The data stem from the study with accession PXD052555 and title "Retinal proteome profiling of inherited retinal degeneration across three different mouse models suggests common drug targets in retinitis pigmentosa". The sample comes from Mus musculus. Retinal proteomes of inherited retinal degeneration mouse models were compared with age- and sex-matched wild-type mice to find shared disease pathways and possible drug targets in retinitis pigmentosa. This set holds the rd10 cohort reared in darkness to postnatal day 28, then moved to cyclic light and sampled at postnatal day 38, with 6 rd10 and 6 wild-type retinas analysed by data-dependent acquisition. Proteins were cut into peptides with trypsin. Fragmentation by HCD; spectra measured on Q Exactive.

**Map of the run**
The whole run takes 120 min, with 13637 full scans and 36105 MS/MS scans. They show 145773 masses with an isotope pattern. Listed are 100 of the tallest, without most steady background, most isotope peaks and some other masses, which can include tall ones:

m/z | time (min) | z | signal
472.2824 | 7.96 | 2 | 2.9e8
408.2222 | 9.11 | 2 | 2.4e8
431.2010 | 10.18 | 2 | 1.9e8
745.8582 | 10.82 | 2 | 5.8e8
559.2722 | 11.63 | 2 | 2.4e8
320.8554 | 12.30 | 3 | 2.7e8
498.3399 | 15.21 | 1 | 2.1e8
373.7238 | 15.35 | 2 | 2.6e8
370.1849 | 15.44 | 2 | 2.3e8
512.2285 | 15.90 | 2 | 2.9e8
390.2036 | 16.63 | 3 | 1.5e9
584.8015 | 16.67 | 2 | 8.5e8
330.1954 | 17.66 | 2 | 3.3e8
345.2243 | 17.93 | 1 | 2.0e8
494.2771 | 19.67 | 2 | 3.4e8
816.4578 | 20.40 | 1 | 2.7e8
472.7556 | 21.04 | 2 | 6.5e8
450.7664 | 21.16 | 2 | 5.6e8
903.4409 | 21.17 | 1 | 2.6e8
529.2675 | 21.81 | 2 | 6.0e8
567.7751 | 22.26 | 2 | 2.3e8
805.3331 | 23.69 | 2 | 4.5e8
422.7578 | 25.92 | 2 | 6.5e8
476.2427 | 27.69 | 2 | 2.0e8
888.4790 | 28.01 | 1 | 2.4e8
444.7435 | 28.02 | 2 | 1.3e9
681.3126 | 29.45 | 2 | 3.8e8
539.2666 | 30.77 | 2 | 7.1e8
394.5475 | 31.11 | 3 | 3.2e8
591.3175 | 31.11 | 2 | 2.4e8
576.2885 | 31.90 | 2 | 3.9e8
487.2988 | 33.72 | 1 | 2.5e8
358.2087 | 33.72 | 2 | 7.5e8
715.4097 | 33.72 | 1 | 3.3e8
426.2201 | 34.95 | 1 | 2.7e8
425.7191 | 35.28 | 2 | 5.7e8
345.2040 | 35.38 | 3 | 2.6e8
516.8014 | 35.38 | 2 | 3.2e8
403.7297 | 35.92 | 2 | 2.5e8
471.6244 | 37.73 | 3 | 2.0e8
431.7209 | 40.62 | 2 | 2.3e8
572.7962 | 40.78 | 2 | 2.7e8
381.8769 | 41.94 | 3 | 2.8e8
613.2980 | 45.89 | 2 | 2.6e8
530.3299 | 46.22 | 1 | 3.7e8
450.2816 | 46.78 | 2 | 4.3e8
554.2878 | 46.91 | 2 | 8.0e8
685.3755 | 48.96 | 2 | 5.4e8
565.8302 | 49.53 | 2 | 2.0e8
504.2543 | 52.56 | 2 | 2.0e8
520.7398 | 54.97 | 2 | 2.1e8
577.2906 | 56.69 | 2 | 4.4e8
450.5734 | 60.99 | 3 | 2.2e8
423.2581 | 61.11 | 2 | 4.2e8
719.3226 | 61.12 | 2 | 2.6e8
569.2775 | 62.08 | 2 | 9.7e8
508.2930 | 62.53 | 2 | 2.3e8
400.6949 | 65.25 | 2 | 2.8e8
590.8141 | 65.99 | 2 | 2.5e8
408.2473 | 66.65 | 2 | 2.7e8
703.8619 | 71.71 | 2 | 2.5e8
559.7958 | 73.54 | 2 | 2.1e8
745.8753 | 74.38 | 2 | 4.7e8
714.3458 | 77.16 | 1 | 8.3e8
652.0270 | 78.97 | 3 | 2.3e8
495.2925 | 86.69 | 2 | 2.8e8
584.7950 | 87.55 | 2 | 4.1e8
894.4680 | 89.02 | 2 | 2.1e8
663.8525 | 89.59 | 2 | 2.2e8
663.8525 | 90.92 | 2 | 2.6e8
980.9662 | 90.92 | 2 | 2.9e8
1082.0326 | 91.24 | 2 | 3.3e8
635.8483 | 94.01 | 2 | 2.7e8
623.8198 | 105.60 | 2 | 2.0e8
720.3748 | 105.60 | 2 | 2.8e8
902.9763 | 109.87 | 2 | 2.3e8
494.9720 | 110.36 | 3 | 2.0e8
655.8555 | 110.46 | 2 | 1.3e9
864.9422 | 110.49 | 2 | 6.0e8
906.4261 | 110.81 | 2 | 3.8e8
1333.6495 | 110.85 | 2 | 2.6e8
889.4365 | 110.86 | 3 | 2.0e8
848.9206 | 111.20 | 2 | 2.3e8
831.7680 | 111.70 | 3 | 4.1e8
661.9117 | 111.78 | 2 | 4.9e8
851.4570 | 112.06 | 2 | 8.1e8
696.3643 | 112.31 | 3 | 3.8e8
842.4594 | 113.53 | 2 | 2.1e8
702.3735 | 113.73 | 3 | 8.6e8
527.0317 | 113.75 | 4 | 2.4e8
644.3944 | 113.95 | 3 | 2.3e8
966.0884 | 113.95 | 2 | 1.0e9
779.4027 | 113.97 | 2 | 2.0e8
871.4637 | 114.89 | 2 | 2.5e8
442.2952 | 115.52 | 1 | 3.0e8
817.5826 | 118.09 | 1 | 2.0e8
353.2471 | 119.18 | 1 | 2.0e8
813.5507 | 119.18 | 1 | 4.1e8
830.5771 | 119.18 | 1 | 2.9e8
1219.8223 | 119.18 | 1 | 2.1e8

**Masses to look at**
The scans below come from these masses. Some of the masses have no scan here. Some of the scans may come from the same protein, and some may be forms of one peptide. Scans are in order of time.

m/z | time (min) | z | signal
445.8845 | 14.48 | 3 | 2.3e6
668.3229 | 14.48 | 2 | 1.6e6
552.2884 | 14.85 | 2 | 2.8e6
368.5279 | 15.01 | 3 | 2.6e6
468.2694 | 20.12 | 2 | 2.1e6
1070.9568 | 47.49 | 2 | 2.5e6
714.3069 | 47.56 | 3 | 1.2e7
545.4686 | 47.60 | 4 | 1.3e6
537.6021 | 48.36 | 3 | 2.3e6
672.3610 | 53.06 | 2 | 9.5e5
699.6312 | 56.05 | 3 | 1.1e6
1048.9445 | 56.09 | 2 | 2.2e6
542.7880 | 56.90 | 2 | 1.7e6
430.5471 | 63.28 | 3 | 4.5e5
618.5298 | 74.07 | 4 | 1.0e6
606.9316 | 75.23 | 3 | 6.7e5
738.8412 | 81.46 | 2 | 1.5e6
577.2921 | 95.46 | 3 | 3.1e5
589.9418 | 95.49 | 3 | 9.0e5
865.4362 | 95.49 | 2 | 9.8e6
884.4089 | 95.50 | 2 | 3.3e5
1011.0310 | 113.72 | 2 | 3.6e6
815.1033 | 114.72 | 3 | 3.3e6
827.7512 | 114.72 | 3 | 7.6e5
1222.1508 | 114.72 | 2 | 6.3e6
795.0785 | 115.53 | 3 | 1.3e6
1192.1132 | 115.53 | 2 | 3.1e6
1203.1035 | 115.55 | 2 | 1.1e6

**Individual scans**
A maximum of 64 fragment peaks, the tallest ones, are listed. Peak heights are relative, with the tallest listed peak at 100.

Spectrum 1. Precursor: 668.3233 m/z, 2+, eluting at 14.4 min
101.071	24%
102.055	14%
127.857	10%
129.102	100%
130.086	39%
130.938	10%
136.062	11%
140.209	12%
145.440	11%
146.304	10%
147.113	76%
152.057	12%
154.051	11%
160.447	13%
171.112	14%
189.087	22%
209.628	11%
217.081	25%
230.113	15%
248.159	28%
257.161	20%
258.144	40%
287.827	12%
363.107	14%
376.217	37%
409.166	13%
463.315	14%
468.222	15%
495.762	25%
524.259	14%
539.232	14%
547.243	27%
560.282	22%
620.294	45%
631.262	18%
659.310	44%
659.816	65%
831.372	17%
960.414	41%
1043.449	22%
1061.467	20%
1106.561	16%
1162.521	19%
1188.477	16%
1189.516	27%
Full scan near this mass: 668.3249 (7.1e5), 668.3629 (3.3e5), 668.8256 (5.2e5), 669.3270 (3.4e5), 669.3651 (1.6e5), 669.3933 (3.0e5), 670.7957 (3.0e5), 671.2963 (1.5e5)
Labelled peaks: y1 = 147.113, y3 = 376.217, y8++ = 495.762, y9++ = 560.282, b2 = 217.081, b5 = 631.262, b7 = 831.372, b8 = 960.414, b9 = 1061.467, b10 = 1189.516, y1-H2O = 129.102, y1-NH3 = 130.086, y2-H2O = 257.161, y2-NH3 = 258.144, b9-H2O = 1043.449, a2 = 189.087, parent-H2O++ = 659.310, parent-NH3++ = 659.816, internal TQ = 230.113, Q immonium = 101.071, E immonium = 102.055
Leading candidate: SEEERVTETQK (0.99)

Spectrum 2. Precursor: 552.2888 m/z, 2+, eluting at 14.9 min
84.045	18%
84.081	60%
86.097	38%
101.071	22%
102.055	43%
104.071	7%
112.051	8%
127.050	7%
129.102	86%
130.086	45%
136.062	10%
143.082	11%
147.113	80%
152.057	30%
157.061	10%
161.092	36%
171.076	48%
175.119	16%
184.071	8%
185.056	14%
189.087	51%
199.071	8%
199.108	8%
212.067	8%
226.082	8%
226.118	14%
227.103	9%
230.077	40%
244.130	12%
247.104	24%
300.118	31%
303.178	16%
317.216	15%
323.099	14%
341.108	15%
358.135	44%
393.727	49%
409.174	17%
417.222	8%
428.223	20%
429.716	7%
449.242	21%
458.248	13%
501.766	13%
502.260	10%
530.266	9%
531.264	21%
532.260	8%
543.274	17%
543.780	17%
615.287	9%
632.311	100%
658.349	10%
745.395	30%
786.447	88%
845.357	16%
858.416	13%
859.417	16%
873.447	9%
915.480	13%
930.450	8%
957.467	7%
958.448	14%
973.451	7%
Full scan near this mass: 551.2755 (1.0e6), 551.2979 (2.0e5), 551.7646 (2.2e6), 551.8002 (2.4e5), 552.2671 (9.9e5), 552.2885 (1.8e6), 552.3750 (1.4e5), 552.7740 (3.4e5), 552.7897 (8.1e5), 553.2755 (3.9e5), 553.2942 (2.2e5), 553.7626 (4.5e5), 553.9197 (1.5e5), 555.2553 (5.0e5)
Labelled peaks: y1 = 147.113, y3 = 317.216, y7 = 786.447, y7++ = 393.727, y8++ = 458.248, y9++ = 501.766, b2 = 189.087, b9 = 957.467, y1-H2O = 129.102, y1-NH3 = 130.086, y8-H2O++ = 449.242, b2-H2O = 171.076, b3-H2O = 300.118, a2 = 161.092, parent-NH3++ = 543.780, E-H2O immonium = 84.045, K-NH3 immonium = 84.081, L/I immonium = 86.097, E immonium = 102.055
Leading candidate: TSEPSREGLK (0.99)

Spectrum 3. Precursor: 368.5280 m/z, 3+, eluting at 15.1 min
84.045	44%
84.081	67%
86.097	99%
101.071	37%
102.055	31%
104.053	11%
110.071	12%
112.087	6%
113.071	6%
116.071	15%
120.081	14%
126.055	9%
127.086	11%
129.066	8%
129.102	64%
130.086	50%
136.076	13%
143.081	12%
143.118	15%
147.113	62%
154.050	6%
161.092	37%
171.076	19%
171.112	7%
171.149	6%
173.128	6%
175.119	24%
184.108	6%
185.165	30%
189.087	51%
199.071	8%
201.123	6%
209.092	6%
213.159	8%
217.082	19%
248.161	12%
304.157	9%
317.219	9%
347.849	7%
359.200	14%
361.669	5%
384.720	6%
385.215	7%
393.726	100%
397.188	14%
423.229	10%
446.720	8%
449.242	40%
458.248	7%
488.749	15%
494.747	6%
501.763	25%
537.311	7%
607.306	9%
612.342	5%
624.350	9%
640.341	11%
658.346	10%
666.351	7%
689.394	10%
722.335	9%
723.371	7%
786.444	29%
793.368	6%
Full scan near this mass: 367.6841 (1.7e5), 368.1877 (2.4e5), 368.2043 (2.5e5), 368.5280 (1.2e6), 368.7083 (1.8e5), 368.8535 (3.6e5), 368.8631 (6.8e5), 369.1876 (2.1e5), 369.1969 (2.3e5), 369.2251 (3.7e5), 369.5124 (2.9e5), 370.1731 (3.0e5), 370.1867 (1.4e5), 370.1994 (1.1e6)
The same neutral mass as scan 2, in a different charge state and at about the same time. Shared peaks include that scan's b2, y1, y3, y7, y7++, y8++ and y9++.
Labelled peaks: y1 = 147.113, y3 = 317.219, y6 = 689.394, y7 = 786.444, y7++ = 393.726, y8++ = 458.248, y9++ = 501.763, b2 = 189.087, y1-H2O = 129.102, y1-NH3 = 130.086, y7-H2O++ = 384.720, y7-NH3++ = 385.215, y8-H2O++ = 449.242, b2-H2O = 171.076, a2 = 161.092, internal GL-CO = 143.118, internal GL = 171.112, internal SE-H2O = 199.071, internal SE = 217.082, internal PSREGL = 640.341, E-H2O immonium = 84.045, K-NH3 immonium = 84.081, L/I immonium = 86.097, E immonium = 102.055, R-NH3 immonium = 112.087
Leading candidate: TSEPSREGLK (0.99)

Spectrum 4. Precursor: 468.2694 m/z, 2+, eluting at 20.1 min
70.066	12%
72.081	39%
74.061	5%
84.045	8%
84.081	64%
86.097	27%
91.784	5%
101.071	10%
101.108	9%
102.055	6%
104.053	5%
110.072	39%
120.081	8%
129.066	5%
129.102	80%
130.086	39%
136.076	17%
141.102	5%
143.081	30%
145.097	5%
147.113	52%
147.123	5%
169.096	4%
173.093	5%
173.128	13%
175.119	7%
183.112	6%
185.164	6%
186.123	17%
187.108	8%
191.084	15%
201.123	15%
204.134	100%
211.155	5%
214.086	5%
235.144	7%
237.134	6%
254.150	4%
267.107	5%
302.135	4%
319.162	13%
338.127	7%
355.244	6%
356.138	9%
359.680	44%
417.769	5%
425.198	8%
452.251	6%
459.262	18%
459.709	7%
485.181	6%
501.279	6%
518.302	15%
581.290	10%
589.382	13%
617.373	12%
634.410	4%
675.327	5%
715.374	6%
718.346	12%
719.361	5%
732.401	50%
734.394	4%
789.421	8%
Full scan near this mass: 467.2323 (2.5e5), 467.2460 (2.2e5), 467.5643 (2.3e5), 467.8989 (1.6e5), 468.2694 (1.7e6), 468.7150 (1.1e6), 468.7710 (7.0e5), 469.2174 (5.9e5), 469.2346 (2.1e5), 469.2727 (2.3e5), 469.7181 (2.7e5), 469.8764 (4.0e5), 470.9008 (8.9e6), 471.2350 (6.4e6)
Labelled peaks: y1 = 147.113, y2 = 204.134, y3 = 319.162, y5 = 581.290, b3 = 355.244, b4 = 518.302, b5 = 617.373, b6 = 732.401, b7 = 789.421, y1-H2O = 129.102, y1-NH3 = 130.086, y2-H2O = 186.123, y2-NH3 = 187.108, y3-NH3 = 302.135, b4-NH3 = 501.279, b6-NH3 = 715.374, a5 = 589.382, parent-H2O++ = 459.262, V immonium = 72.081, K-NH3 immonium = 84.081, K immonium = 101.108, Y immonium = 136.076
Leading candidate: RVVYVDGK (0.99)
Probable second peptide in the scan: SMHEFSAK (2+, m/z 468.72): b3 = 356.138, y4 = 452.251, b4 = 485.181, y6 = 718.346

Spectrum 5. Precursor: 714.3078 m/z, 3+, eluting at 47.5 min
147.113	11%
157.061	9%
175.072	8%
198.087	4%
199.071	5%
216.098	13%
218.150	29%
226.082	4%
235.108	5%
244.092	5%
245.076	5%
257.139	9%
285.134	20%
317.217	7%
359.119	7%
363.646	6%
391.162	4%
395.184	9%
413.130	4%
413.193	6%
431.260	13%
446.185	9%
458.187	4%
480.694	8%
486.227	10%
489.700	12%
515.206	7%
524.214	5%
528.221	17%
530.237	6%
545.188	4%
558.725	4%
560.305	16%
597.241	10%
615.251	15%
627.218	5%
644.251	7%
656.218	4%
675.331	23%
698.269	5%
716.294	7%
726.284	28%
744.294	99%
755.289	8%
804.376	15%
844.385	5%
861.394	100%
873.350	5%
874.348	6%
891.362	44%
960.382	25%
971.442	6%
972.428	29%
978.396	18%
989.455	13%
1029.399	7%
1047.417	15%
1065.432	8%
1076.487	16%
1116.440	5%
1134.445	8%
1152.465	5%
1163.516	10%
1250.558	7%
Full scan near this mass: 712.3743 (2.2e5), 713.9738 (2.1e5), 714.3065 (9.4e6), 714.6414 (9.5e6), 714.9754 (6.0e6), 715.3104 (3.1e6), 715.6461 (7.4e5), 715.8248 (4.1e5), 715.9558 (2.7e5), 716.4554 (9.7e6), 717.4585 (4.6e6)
Labelled peaks: y1 = 147.113, y2 = 218.150, y3 = 317.217, y4 = 431.260, y5 = 560.305, y6 = 675.331, y7 = 804.376, y8 = 861.394, y9 = 989.455, y10 = 1076.487, y11 = 1163.516, y12 = 1250.558, b2 = 285.134, b3 = 413.193, b4 = 528.221, b5 = 615.251, b6 = 744.294, b7 = 891.362, b7++ = 446.185, b8 = 978.396, b8++ = 489.700, b9 = 1065.432, b10 = 1152.465, y9-H2O = 971.442, y9-NH3 = 972.428, y9-H2O++ = 486.227, y10-NH3++ = 530.237, b3-H2O = 395.184, b5-H2O = 597.241, b6-H2O = 726.284, b6-H2O++ = 363.646, b7-H2O = 873.350, b8-H2O = 960.382, b8-H2O++ = 480.694, b9-H2O = 1047.417, b9-H2O++ = 524.214, b10-H2O = 1134.445, a2 = 257.139, internal SS-H2O = 157.061, internal SS = 175.072, internal SQ-H2O = 198.087, internal SQ = 216.098, internal FS = 235.108, internal QD = 244.092, internal ED = 245.076, internal DEN = 359.119, internal FQD = 391.162, internal DENV = 458.187, b7-H2O iso1 = 874.348
Leading candidate: HFQDSEFSSSQGEDENVAK (0.99)

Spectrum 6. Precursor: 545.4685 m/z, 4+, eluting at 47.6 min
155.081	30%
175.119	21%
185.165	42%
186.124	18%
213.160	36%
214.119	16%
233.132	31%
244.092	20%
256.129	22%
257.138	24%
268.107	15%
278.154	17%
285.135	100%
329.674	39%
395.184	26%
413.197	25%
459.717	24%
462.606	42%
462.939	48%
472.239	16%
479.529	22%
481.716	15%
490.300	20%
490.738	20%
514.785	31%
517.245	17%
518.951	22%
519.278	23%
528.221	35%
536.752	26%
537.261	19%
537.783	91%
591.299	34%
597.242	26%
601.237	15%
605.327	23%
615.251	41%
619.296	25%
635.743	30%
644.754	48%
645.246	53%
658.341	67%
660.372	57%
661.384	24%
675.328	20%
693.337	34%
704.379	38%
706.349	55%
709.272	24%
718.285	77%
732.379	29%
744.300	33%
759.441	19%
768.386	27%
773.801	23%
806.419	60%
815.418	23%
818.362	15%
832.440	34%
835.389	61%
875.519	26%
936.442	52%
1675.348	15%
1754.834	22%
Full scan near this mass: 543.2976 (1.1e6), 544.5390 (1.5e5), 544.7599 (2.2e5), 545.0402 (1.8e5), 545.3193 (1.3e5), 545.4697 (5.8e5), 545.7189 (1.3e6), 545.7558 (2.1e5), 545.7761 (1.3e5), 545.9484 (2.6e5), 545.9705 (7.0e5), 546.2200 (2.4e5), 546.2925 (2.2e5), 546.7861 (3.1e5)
Labelled peaks: y6 = 675.328, y11++ = 601.237, y12++ = 644.754, y13++ = 718.285, b2 = 285.135, b3 = 413.197, b4 = 528.221, b5 = 615.251, b6 = 744.300, y12-H2O++ = 635.743, y13-H2O++ = 709.272, y14-H2O++ = 773.801, b3-H2O = 395.184, b5-H2O = 597.242, a2 = 257.138
Leading candidate: HFQDSEFSSSQGEDENVAK plus a calcium ion in place of two protons (+37.947 Da), site not determined (0.40)

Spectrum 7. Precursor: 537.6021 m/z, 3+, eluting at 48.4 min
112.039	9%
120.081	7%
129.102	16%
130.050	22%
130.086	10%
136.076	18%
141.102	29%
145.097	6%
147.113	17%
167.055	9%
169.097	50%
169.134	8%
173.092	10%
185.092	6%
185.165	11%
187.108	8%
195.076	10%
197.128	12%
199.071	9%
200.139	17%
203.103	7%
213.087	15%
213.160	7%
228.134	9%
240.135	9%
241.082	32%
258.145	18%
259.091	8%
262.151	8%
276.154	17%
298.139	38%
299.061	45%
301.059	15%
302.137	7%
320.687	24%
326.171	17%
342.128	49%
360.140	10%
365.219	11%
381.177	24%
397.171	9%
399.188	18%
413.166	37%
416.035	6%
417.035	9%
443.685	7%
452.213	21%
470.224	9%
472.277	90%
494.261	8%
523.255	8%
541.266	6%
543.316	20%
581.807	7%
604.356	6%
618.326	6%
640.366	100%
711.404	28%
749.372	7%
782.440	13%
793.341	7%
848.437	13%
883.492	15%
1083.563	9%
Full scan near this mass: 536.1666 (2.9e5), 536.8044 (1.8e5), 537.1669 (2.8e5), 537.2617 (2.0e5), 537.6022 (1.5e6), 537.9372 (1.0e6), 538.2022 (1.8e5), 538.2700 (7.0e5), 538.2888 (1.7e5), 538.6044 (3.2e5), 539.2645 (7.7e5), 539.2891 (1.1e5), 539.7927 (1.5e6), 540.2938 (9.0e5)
Labelled peaks: y1 = 147.113, y2 = 276.154, y4 = 472.277, y5 = 543.316, y6 = 640.366, y6++ = 320.687, y7 = 711.404, y8 = 782.440, y9 = 883.492, y11 = 1083.563, b1 = 130.050, b2 = 259.091, b3 = 360.140, y1-H2O = 129.102, y1-NH3 = 130.086, y2-H2O = 258.145, y12-H2O++ = 581.807, b2-H2O = 241.082, b3-H2O = 342.128, b4-H2O = 413.166, internal AP-CO = 141.102, internal TA-CO = 145.097, internal AP = 169.097, internal PV-CO = 169.134, internal TA = 173.092, internal PV = 197.128, internal APA = 240.135, internal PAE = 298.139, internal ETA = 302.137, internal PVE = 326.171, internal PAPV = 365.219, internal ETAP = 399.188, internal PAETA = 470.224, internal PAPVE = 494.261
Leading candidate: (+42.01)-SETAPAETAAPAPVEK (0.99)

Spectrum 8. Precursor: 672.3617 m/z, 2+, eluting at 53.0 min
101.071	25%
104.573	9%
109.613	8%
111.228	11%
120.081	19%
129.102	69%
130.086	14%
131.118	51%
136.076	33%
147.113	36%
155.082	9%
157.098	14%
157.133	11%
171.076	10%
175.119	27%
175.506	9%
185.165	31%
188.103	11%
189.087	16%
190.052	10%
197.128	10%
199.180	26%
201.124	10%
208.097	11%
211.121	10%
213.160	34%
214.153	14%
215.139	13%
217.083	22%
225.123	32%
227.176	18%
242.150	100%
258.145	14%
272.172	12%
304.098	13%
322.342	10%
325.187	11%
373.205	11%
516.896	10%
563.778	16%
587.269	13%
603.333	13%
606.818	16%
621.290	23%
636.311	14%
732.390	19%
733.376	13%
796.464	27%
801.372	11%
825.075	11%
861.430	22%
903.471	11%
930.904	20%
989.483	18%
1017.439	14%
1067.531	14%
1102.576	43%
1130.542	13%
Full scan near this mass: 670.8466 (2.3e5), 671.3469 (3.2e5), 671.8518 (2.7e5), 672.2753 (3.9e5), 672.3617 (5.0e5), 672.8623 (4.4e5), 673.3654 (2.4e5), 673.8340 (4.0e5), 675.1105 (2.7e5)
Labelled peaks: y1 = 147.113, y6 = 732.390, y7 = 861.430, y8 = 989.483, y9 = 1102.576, b2 = 242.150, y1-H2O = 129.102, y1-NH3 = 130.086, y2-NH3 = 258.145, y10-H2O++ = 606.818, b2-NH3 = 225.123, a2 = 214.153, Q immonium = 101.071
Leading candidate: LQLQEESQLQK (0.99)

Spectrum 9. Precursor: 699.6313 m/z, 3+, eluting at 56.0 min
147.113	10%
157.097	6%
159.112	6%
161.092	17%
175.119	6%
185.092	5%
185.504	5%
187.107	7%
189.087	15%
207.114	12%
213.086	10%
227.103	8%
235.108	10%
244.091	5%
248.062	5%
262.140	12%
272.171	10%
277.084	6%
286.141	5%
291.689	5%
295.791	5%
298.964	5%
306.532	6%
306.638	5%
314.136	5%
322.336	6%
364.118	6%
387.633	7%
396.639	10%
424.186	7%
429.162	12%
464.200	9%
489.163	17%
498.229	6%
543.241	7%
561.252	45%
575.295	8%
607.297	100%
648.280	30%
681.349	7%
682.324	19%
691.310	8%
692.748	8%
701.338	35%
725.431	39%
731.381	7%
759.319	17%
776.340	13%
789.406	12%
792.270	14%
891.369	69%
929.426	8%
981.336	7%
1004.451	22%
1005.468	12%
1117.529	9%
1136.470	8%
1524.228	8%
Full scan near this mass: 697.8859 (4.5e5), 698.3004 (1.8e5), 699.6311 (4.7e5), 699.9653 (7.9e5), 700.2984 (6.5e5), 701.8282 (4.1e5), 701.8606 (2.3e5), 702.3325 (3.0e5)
Labelled peaks: y1 = 147.113, y2 = 262.140, y4 = 464.200, y5 = 561.252, y6 = 648.280, y7 = 776.340, y8 = 891.369, y9 = 1004.451, y10 = 1117.529, b2 = 189.087, b3 = 286.141, y5-H2O = 543.241, y7-NH3 = 759.319, a2 = 161.092, internal PDT = 314.136, internal SEM(+15.99) = 364.118, internal PDTD = 429.162
Leading candidate: TSPDTDSEM(+15.99)LIDQSPSDDK (0.99)

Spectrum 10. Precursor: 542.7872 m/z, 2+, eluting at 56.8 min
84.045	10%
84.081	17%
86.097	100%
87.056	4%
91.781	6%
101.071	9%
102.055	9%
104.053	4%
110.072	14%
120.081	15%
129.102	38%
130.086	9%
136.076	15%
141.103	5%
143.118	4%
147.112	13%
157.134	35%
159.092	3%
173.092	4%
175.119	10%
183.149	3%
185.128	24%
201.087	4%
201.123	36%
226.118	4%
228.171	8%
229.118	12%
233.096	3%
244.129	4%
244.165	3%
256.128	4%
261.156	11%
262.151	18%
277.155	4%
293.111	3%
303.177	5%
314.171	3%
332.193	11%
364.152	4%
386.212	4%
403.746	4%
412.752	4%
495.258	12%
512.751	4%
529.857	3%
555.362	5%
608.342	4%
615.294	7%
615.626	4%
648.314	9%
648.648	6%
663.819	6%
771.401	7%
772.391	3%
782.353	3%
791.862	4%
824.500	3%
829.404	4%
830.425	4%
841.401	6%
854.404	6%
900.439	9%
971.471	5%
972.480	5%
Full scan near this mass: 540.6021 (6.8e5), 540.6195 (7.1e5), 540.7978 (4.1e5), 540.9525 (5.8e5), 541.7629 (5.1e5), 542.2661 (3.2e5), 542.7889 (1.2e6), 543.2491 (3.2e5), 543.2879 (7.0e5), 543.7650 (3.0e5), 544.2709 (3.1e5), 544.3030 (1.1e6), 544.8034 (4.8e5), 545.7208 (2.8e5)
Labelled peaks: y1 = 147.112, y2 = 261.156, y3 = 332.193, y4 = 495.258, y5 = 608.342, y6 = 771.401, y6++ = 386.212, y7 = 900.439, y8 = 971.471, b2 = 185.128, b3 = 314.171, y1-H2O = 129.102, y1-NH3 = 130.086, y2-NH3 = 244.129, a2 = 157.134, internal AE-CO = 173.092, internal AE = 201.087, internal YL = 277.155, internal EY = 293.111, internal AEY = 364.152, E-H2O immonium = 84.045, K-NH3 immonium = 84.081, L/I immonium = 86.097, N immonium = 87.056, E immonium = 102.055, Y immonium = 136.076, y8 iso1 = 972.480
Leading candidate: LAEYLYANK (0.99)

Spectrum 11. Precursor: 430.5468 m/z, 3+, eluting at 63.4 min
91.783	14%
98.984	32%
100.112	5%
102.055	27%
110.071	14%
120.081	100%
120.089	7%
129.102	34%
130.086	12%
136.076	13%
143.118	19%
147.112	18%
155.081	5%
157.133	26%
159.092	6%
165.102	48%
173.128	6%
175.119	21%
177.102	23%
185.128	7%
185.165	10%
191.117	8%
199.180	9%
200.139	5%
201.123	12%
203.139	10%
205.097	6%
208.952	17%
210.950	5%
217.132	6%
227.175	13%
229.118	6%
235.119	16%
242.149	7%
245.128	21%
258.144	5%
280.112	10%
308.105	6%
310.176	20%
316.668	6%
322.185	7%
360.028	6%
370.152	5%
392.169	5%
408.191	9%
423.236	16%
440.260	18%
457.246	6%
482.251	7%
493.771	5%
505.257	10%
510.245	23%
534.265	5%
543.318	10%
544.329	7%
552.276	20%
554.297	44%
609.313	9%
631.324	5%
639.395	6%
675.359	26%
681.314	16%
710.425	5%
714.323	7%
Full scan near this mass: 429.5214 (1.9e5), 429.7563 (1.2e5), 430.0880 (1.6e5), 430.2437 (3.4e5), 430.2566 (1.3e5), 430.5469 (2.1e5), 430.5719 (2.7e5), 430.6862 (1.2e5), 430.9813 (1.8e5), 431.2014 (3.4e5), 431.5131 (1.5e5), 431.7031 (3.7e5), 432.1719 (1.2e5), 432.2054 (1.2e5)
Labelled peaks: y1 = 175.119, y2 = 322.185, y3 = 423.236, y4 = 552.276, y5 = 681.314, b2 = 235.119, b5 = 510.245, b6 = 609.313, y4-H2O = 534.265, a5 = 482.251, E immonium = 102.055, H immonium = 110.071, F immonium = 120.081
Leading candidate: PHFGAVEETFR (0.99)

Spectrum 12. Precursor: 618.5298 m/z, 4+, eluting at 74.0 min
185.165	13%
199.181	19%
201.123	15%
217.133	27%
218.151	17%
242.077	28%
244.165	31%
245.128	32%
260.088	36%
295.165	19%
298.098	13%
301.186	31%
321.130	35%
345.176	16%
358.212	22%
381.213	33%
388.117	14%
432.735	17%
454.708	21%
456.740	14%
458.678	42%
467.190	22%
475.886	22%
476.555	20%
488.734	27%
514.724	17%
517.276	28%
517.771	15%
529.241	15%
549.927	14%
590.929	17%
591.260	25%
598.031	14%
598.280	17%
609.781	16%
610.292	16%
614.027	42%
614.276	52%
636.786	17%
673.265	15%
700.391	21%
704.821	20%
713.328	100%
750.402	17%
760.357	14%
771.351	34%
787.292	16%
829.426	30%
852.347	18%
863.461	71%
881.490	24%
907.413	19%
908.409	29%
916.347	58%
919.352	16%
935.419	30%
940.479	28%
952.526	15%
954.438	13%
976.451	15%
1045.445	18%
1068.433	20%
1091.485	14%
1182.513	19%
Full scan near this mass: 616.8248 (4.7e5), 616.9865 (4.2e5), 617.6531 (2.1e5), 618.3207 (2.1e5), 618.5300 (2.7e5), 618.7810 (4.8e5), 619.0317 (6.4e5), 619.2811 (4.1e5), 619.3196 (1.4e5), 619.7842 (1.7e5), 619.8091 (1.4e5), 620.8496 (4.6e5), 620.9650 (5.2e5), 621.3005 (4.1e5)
Labelled peaks: y2 = 218.151, y3 = 381.213, y7 = 771.351, y8 = 908.409, y8++ = 454.708, y9 = 1068.433, y10++ = 591.260, y12++ = 713.328, y12+++ = 475.886, b7++ = 467.190, y2-NH3 = 201.123, b3-NH3 = 388.117, b5-NH3 = 673.265, b7-NH3 = 916.347, b7-NH3++ = 458.678, b8-H2O++ = 514.724, b10-H2O++ = 636.786, parent-H2O++++ = 614.027, parent-NH3++++ = 614.276, internal PF-CO = 217.133, internal PF = 245.128, internal C(+57.02)H = 298.098, internal IPF = 358.212
Leading candidate: QEM(+15.99)ERNEIPFLC(+57.02)HSSTDYAK (0.90)

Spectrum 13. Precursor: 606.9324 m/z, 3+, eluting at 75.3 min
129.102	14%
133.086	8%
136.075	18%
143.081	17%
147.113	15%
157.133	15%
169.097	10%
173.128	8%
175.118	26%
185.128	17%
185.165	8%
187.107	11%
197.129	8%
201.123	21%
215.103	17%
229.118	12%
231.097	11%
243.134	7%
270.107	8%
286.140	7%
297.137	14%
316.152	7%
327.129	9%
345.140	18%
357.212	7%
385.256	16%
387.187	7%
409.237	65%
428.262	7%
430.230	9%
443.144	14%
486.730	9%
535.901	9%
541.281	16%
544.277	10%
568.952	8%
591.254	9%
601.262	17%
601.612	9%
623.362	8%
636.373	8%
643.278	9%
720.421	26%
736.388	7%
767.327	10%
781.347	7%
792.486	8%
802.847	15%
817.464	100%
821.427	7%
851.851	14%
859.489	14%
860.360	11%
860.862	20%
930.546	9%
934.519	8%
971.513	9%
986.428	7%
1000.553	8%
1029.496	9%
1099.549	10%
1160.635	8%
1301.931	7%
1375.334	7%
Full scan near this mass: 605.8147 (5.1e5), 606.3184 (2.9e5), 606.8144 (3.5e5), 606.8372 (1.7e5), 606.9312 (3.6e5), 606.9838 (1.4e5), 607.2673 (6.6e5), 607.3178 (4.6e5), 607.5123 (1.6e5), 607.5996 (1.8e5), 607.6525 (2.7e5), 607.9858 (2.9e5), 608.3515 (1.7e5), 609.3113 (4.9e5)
Labelled peaks: y1 = 175.118, y7 = 821.427, y13++ = 767.327, y14++ = 802.847, y15++ = 860.360, b2 = 215.103, b3 = 286.140, b4 = 387.187, y15-NH3++ = 851.851, a2 = 187.107, parent-NH3+++ = 601.262, Y immonium = 136.075, y15++ iso1 = 860.862
Leading candidate: VDATEESDLAQQYGVR + a calcium ion in place of two protons (+37.947 Da) (site open) (0.40)

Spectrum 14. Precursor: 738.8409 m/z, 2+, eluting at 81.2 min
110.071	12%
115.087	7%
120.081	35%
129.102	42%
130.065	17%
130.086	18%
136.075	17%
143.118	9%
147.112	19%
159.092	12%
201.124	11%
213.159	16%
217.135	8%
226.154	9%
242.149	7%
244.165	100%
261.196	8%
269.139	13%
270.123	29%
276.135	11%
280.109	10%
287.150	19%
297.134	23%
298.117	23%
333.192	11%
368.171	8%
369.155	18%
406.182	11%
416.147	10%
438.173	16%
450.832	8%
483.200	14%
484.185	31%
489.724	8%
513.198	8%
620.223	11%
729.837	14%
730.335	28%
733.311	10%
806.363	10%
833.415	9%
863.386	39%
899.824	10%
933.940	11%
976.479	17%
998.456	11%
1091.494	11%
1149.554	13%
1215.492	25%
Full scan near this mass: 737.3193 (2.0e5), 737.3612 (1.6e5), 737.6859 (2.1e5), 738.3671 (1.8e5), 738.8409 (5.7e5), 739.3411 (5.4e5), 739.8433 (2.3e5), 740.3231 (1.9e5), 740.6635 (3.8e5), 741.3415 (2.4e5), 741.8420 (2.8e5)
Labelled peaks: y1 = 147.112, y2 = 244.165, y7 = 806.363, y8 = 863.386, y9 = 976.479, y10 = 1091.494, y1-H2O = 129.102, y1-NH3 = 130.086, y2-H2O = 226.154, b2-H2O = 297.134, b2-NH3 = 298.117, b3-H2O = 368.171, b3-NH3 = 369.155, b4-H2O = 483.200, b4-NH3 = 484.185, b11-H2O = 1215.492, a2 = 287.150, parent-H2O++ = 729.837, parent-NH3++ = 730.335, internal FQ = 276.135, F immonium = 120.081, W immonium = 159.092
Leading candidate: QWADIGFQGDDPK (0.99)

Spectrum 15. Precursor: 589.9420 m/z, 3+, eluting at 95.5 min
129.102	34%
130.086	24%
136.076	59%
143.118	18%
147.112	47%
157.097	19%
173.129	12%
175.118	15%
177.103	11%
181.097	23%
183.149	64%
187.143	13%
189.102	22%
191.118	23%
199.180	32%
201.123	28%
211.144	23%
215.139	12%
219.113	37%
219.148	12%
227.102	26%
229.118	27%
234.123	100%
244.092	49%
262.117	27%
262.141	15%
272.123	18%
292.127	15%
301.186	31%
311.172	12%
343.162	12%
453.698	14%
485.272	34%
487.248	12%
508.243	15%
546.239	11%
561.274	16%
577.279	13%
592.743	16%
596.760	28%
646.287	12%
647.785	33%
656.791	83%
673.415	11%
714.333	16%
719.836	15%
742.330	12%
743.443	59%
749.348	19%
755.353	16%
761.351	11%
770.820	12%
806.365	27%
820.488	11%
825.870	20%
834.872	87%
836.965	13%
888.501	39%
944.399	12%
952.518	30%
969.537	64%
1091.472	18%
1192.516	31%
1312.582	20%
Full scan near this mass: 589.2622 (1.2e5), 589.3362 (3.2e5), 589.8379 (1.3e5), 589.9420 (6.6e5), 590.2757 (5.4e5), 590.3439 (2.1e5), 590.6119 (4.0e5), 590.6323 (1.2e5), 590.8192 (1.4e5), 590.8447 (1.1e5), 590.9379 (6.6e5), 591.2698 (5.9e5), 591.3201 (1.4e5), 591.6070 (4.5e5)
Labelled peaks: y1 = 147.112, y3 = 301.186, y5 = 487.248, y12 = 1312.582, y12++ = 656.791, y15++ = 806.365, y16++ = 834.872, b2 = 157.097, b3 = 272.123, b4 = 343.162, y1-NH3 = 130.086, y12-H2O++ = 647.785, y16-H2O++ = 825.870, a2 = 129.102, internal GDA = 244.092
Leading candidate: VGDAIPSVEVFEGEPGK, carrying a calcium ion in place of two protons (+37.947 Da) at an undetermined site (0.90)

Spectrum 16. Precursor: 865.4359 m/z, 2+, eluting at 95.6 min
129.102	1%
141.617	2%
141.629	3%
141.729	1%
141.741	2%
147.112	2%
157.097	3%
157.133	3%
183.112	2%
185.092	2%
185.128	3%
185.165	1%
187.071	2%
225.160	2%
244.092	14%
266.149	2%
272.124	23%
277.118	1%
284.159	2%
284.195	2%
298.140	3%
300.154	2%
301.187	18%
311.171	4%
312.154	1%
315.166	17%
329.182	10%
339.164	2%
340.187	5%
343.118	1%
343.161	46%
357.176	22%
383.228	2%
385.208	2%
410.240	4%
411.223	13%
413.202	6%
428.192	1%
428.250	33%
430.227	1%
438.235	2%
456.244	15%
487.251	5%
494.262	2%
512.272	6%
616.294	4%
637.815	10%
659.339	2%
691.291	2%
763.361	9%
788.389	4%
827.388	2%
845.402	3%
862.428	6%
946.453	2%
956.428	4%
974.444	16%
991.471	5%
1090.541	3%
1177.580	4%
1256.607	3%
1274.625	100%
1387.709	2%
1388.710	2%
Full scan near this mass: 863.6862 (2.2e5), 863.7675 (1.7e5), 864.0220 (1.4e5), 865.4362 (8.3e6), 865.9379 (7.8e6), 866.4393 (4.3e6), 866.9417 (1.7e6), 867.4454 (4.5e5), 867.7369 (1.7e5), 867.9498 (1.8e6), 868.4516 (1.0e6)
Compared with scan 15, the neutral mass is about 37.95 Da lighter. Shared peaks include scan 15's b2, b3, b4, y1, y3 and y5. Shifted by that mass, divided by the ion's charge: that scan's y12 to 1274.625, y12++ to 637.815.
Labelled peaks: y1 = 147.112, y3 = 301.187, y4 = 430.227, y5 = 487.251, y6 = 616.294, y7 = 763.361, y8 = 862.428, y9 = 991.471, y10 = 1090.541, y11 = 1177.580, y12 = 1274.625, y12++ = 637.815, y13 = 1387.709, b2 = 157.097, b3 = 272.124, b4 = 343.161, b5 = 456.244, y3-NH3 = 284.159, y4-NH3 = 413.202, y8-NH3 = 845.402, y9-NH3 = 974.444, y12-H2O = 1256.607, b5-H2O = 438.235, a2 = 129.102, a4 = 315.166, a5 = 428.250, internal AI-CO = 157.133, internal PS = 185.092, internal AI = 185.128, internal DA = 187.071, internal GDA = 244.092, internal FE = 277.118, internal DAI = 300.154, internal GDAI = 357.176, internal PSVEV = 512.272, internal PSVEVF = 659.339, y13 iso1 = 1388.710
Leading candidate: VGDAIPSVEVFEGEPGK (0.99)

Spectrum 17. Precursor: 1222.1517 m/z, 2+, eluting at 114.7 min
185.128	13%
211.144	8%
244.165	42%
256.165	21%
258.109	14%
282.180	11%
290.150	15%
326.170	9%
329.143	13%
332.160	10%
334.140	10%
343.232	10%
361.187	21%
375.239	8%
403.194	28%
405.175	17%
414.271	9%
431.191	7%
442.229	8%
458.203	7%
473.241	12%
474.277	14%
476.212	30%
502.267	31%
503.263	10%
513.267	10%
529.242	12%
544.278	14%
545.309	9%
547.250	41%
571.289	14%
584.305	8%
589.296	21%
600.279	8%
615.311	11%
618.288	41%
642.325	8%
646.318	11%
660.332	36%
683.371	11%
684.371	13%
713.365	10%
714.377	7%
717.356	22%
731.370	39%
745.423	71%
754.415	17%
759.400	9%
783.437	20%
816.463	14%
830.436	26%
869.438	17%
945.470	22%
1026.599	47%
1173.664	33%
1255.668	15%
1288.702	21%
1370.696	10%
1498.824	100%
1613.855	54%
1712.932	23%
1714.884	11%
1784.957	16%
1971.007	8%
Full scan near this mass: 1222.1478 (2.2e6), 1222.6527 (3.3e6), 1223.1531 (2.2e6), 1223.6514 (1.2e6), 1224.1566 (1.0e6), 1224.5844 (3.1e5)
Labelled peaks: y2 = 244.165, y3 = 343.232, y4 = 414.271, y7 = 745.423, y8 = 816.463, y10 = 1026.599, y11 = 1173.664, y12 = 1288.702, y14 = 1498.824, y15 = 1613.855, y16 = 1712.932, b2 = 185.128, b3 = 256.165, b6 = 589.296, b7 = 660.332, b8 = 731.370, b9 = 830.436, b10 = 945.470, b6-H2O = 571.289, b7-H2O = 642.325, b8-H2O = 713.365, internal PI = 211.144, internal ADA = 258.109, internal PLA = 282.180, internal AAF = 290.150, internal DPI = 326.170, internal ADAA = 329.143, internal PAY = 332.160, internal FAD = 334.140, internal AAFA = 361.187, internal AFAD = 405.175, internal PIDF = 473.241, internal PAYAV = 502.267, internal PIDFPL = 683.371
Leading candidate: IAAFADAAVDPIDFPLAPAYAVPK (0.99)

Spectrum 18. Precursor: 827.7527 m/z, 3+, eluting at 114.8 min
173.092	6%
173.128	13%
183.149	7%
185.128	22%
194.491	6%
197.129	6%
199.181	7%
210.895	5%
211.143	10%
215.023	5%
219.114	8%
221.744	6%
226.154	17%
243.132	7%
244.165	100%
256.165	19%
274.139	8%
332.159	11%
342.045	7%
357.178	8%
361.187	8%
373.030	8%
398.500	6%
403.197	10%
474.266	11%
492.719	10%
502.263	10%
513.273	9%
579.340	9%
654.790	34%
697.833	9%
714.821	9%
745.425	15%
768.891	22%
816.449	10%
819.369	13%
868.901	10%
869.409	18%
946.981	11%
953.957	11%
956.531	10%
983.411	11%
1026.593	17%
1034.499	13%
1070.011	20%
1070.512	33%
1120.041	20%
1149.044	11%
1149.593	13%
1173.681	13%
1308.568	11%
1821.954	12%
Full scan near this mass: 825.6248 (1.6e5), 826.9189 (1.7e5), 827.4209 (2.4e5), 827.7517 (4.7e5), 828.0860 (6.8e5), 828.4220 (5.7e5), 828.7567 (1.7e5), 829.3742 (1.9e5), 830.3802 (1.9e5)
Labelled peaks: y2 = 244.165, y7 = 745.425, y8 = 816.449, y10 = 1026.593, y11 = 1173.681, y14++ = 768.891, y17 = 1821.954, y18++ = 946.981, y22++ = 1149.044, b2 = 185.128, b3 = 256.165, b5 = 474.266, b13 = 1308.568, y2-H2O = 226.154, internal PAY = 332.159, internal DAAV = 357.178, internal AAFA = 361.187, internal APAY = 403.197, internal PAYAV = 502.263
Leading candidate: IAAFADAAVDPIDFPLAPAYAVPK with a potassium ion in place of a proton (+37.956 Da); the site is not settled (0.40)

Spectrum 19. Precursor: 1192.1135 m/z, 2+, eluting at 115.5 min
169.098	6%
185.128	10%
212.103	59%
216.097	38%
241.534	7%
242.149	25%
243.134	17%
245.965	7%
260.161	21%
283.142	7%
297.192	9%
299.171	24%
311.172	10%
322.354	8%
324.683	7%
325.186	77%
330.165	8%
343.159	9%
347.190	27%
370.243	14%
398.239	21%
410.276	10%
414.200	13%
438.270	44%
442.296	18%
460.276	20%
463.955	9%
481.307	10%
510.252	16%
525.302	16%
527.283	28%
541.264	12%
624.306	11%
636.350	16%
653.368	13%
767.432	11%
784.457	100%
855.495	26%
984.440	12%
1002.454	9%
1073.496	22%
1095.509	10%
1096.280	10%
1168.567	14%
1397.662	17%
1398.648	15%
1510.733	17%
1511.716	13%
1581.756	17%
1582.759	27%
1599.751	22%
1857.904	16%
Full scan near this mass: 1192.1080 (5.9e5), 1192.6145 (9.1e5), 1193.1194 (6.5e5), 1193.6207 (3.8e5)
Labelled peaks: y2 = 260.161, y3 = 347.190, y4 = 460.276, y7 = 784.457, y8 = 855.495, b2 = 185.128, b3 = 299.171, b4 = 398.239, b5 = 527.283, b12 = 1168.567, b16 = 1599.751, y2-H2O = 242.149, y2-NH3 = 243.134, y3-NH3 = 330.165, y7-NH3 = 767.432, b5-NH3 = 510.252, b15-H2O = 1510.733, b15-NH3 = 1511.716, b16-H2O = 1581.756, b16-NH3 = 1582.759, a4 = 370.243, internal AP = 169.098, internal PN = 212.103, internal SQ = 216.097, internal APN = 283.142, internal PNI = 325.186, internal NVE = 343.159, internal PNIL = 438.270, internal PNILS = 525.302, internal PDGTGL = 541.264
Leading candidate: ALNVEPDGTGLTC(+57.02)SLAPNILSQL (0.90)

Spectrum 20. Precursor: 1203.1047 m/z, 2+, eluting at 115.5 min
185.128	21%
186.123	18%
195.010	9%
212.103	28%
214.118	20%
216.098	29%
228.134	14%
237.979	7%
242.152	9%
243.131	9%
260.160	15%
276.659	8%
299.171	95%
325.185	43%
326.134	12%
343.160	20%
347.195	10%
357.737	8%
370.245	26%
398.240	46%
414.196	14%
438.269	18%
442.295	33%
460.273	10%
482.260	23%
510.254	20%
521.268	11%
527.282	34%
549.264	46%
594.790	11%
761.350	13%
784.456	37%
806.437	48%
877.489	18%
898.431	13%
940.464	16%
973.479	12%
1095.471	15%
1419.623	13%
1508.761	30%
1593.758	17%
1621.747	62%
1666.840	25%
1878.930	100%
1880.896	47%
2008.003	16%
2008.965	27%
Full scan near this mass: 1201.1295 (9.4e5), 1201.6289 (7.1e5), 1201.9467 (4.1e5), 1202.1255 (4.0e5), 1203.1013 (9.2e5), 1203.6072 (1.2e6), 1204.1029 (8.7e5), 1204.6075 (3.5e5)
Labelled peaks: nothing assigned
Leading candidate: not identified

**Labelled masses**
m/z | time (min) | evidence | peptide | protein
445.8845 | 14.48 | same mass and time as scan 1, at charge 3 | SEEERVTETQK | Rdx
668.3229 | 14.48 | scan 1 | SEEERVTETQK | Rdx
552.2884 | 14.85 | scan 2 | TSEPSREGLK | Fam169a
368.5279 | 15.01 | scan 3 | TSEPSREGLK | Fam169a
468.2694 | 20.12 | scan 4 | RVVYVDGK | Faim
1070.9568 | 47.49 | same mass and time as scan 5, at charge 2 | HFQDSEFSSSQGEDENVAK | Fam169a
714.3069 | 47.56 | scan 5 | HFQDSEFSSSQGEDENVAK | Fam169a
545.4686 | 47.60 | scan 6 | HFQDSEFSSSQGEDENVAK with a calcium ion in place of two protons (+37.947 Da); the site is not settled (only a guess) | Fam169a, if the peptide is right
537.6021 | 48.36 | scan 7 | (+42.01)-SETAPAETAAPAPVEK | H1-5
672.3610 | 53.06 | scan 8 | LQLQEESQLQK | Hsdl2
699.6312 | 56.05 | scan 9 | TSPDTDSEM(+15.99)LIDQSPSDDK | Fam169a
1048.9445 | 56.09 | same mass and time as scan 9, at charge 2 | TSPDTDSEM(+15.99)LIDQSPSDDK | Fam169a
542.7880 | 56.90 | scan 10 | LAEYLYANK | Me2
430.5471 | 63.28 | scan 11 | PHFGAVEETFR | Hsdl2
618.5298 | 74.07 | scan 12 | QEM(+15.99)ERNEIPFLC(+57.02)HSSTDYAK | Fam169a
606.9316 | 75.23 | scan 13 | VDATEESDLAQQYGVR and a calcium ion in place of two protons (+37.947 Da), position not fixed by the fragments (only a guess) | P4hb, if the peptide is right
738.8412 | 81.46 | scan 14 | QWADIGFQGDDPK | Elmod2
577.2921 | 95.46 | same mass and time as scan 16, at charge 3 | VGDAIPSVEVFEGEPGK | Prdx5
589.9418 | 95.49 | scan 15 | VGDAIPSVEVFEGEPGK with a calcium ion in place of two protons (+37.947 Da); the site is not settled | Prdx5
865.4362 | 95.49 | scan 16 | VGDAIPSVEVFEGEPGK | Prdx5
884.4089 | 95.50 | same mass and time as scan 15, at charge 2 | VGDAIPSVEVFEGEPGK, carrying a calcium ion in place of two protons (+37.947 Da) at an undetermined site | Prdx5
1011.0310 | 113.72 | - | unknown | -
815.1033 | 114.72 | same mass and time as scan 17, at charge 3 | IAAFADAAVDPIDFPLAPAYAVPK | Acat1
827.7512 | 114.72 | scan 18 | IAAFADAAVDPIDFPLAPAYAVPK with a potassium ion in place of a proton (+37.956 Da) (unlocalised) (only a guess) | Acat1, if the peptide is right
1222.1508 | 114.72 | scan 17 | IAAFADAAVDPIDFPLAPAYAVPK | Acat1
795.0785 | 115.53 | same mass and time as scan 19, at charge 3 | ALNVEPDGTGLTC(+57.02)SLAPNILSQL | Prdx5
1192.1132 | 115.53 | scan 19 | ALNVEPDGTGLTC(+57.02)SLAPNILSQL | Prdx5
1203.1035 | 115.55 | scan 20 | unknown | -

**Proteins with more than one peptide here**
- Scans 2, 3, 5, 9 and 12: 4 peptides of Soluble lamin-associated protein of 75 kDa (Fam169a, Q5XG69). These scans cover residues 96-105, 127-146, 339-357 and 486-504 of its 665 residues. Scan 6 may belong here too.
- Scans 8 and 11: 2 peptides of Hydroxysteroid dehydrogenase-like protein 2 (Hsdl2, Q2TPA8). These scans cover residues 299-309 and 377-387 of its 490 residues.
- Scans 15, 16 and 19: 2 peptides of Peroxiredoxin-5, mitochondrial (Prdx5, P99029). These scans cover residues 54-70 and 188-210 of its 210 residues.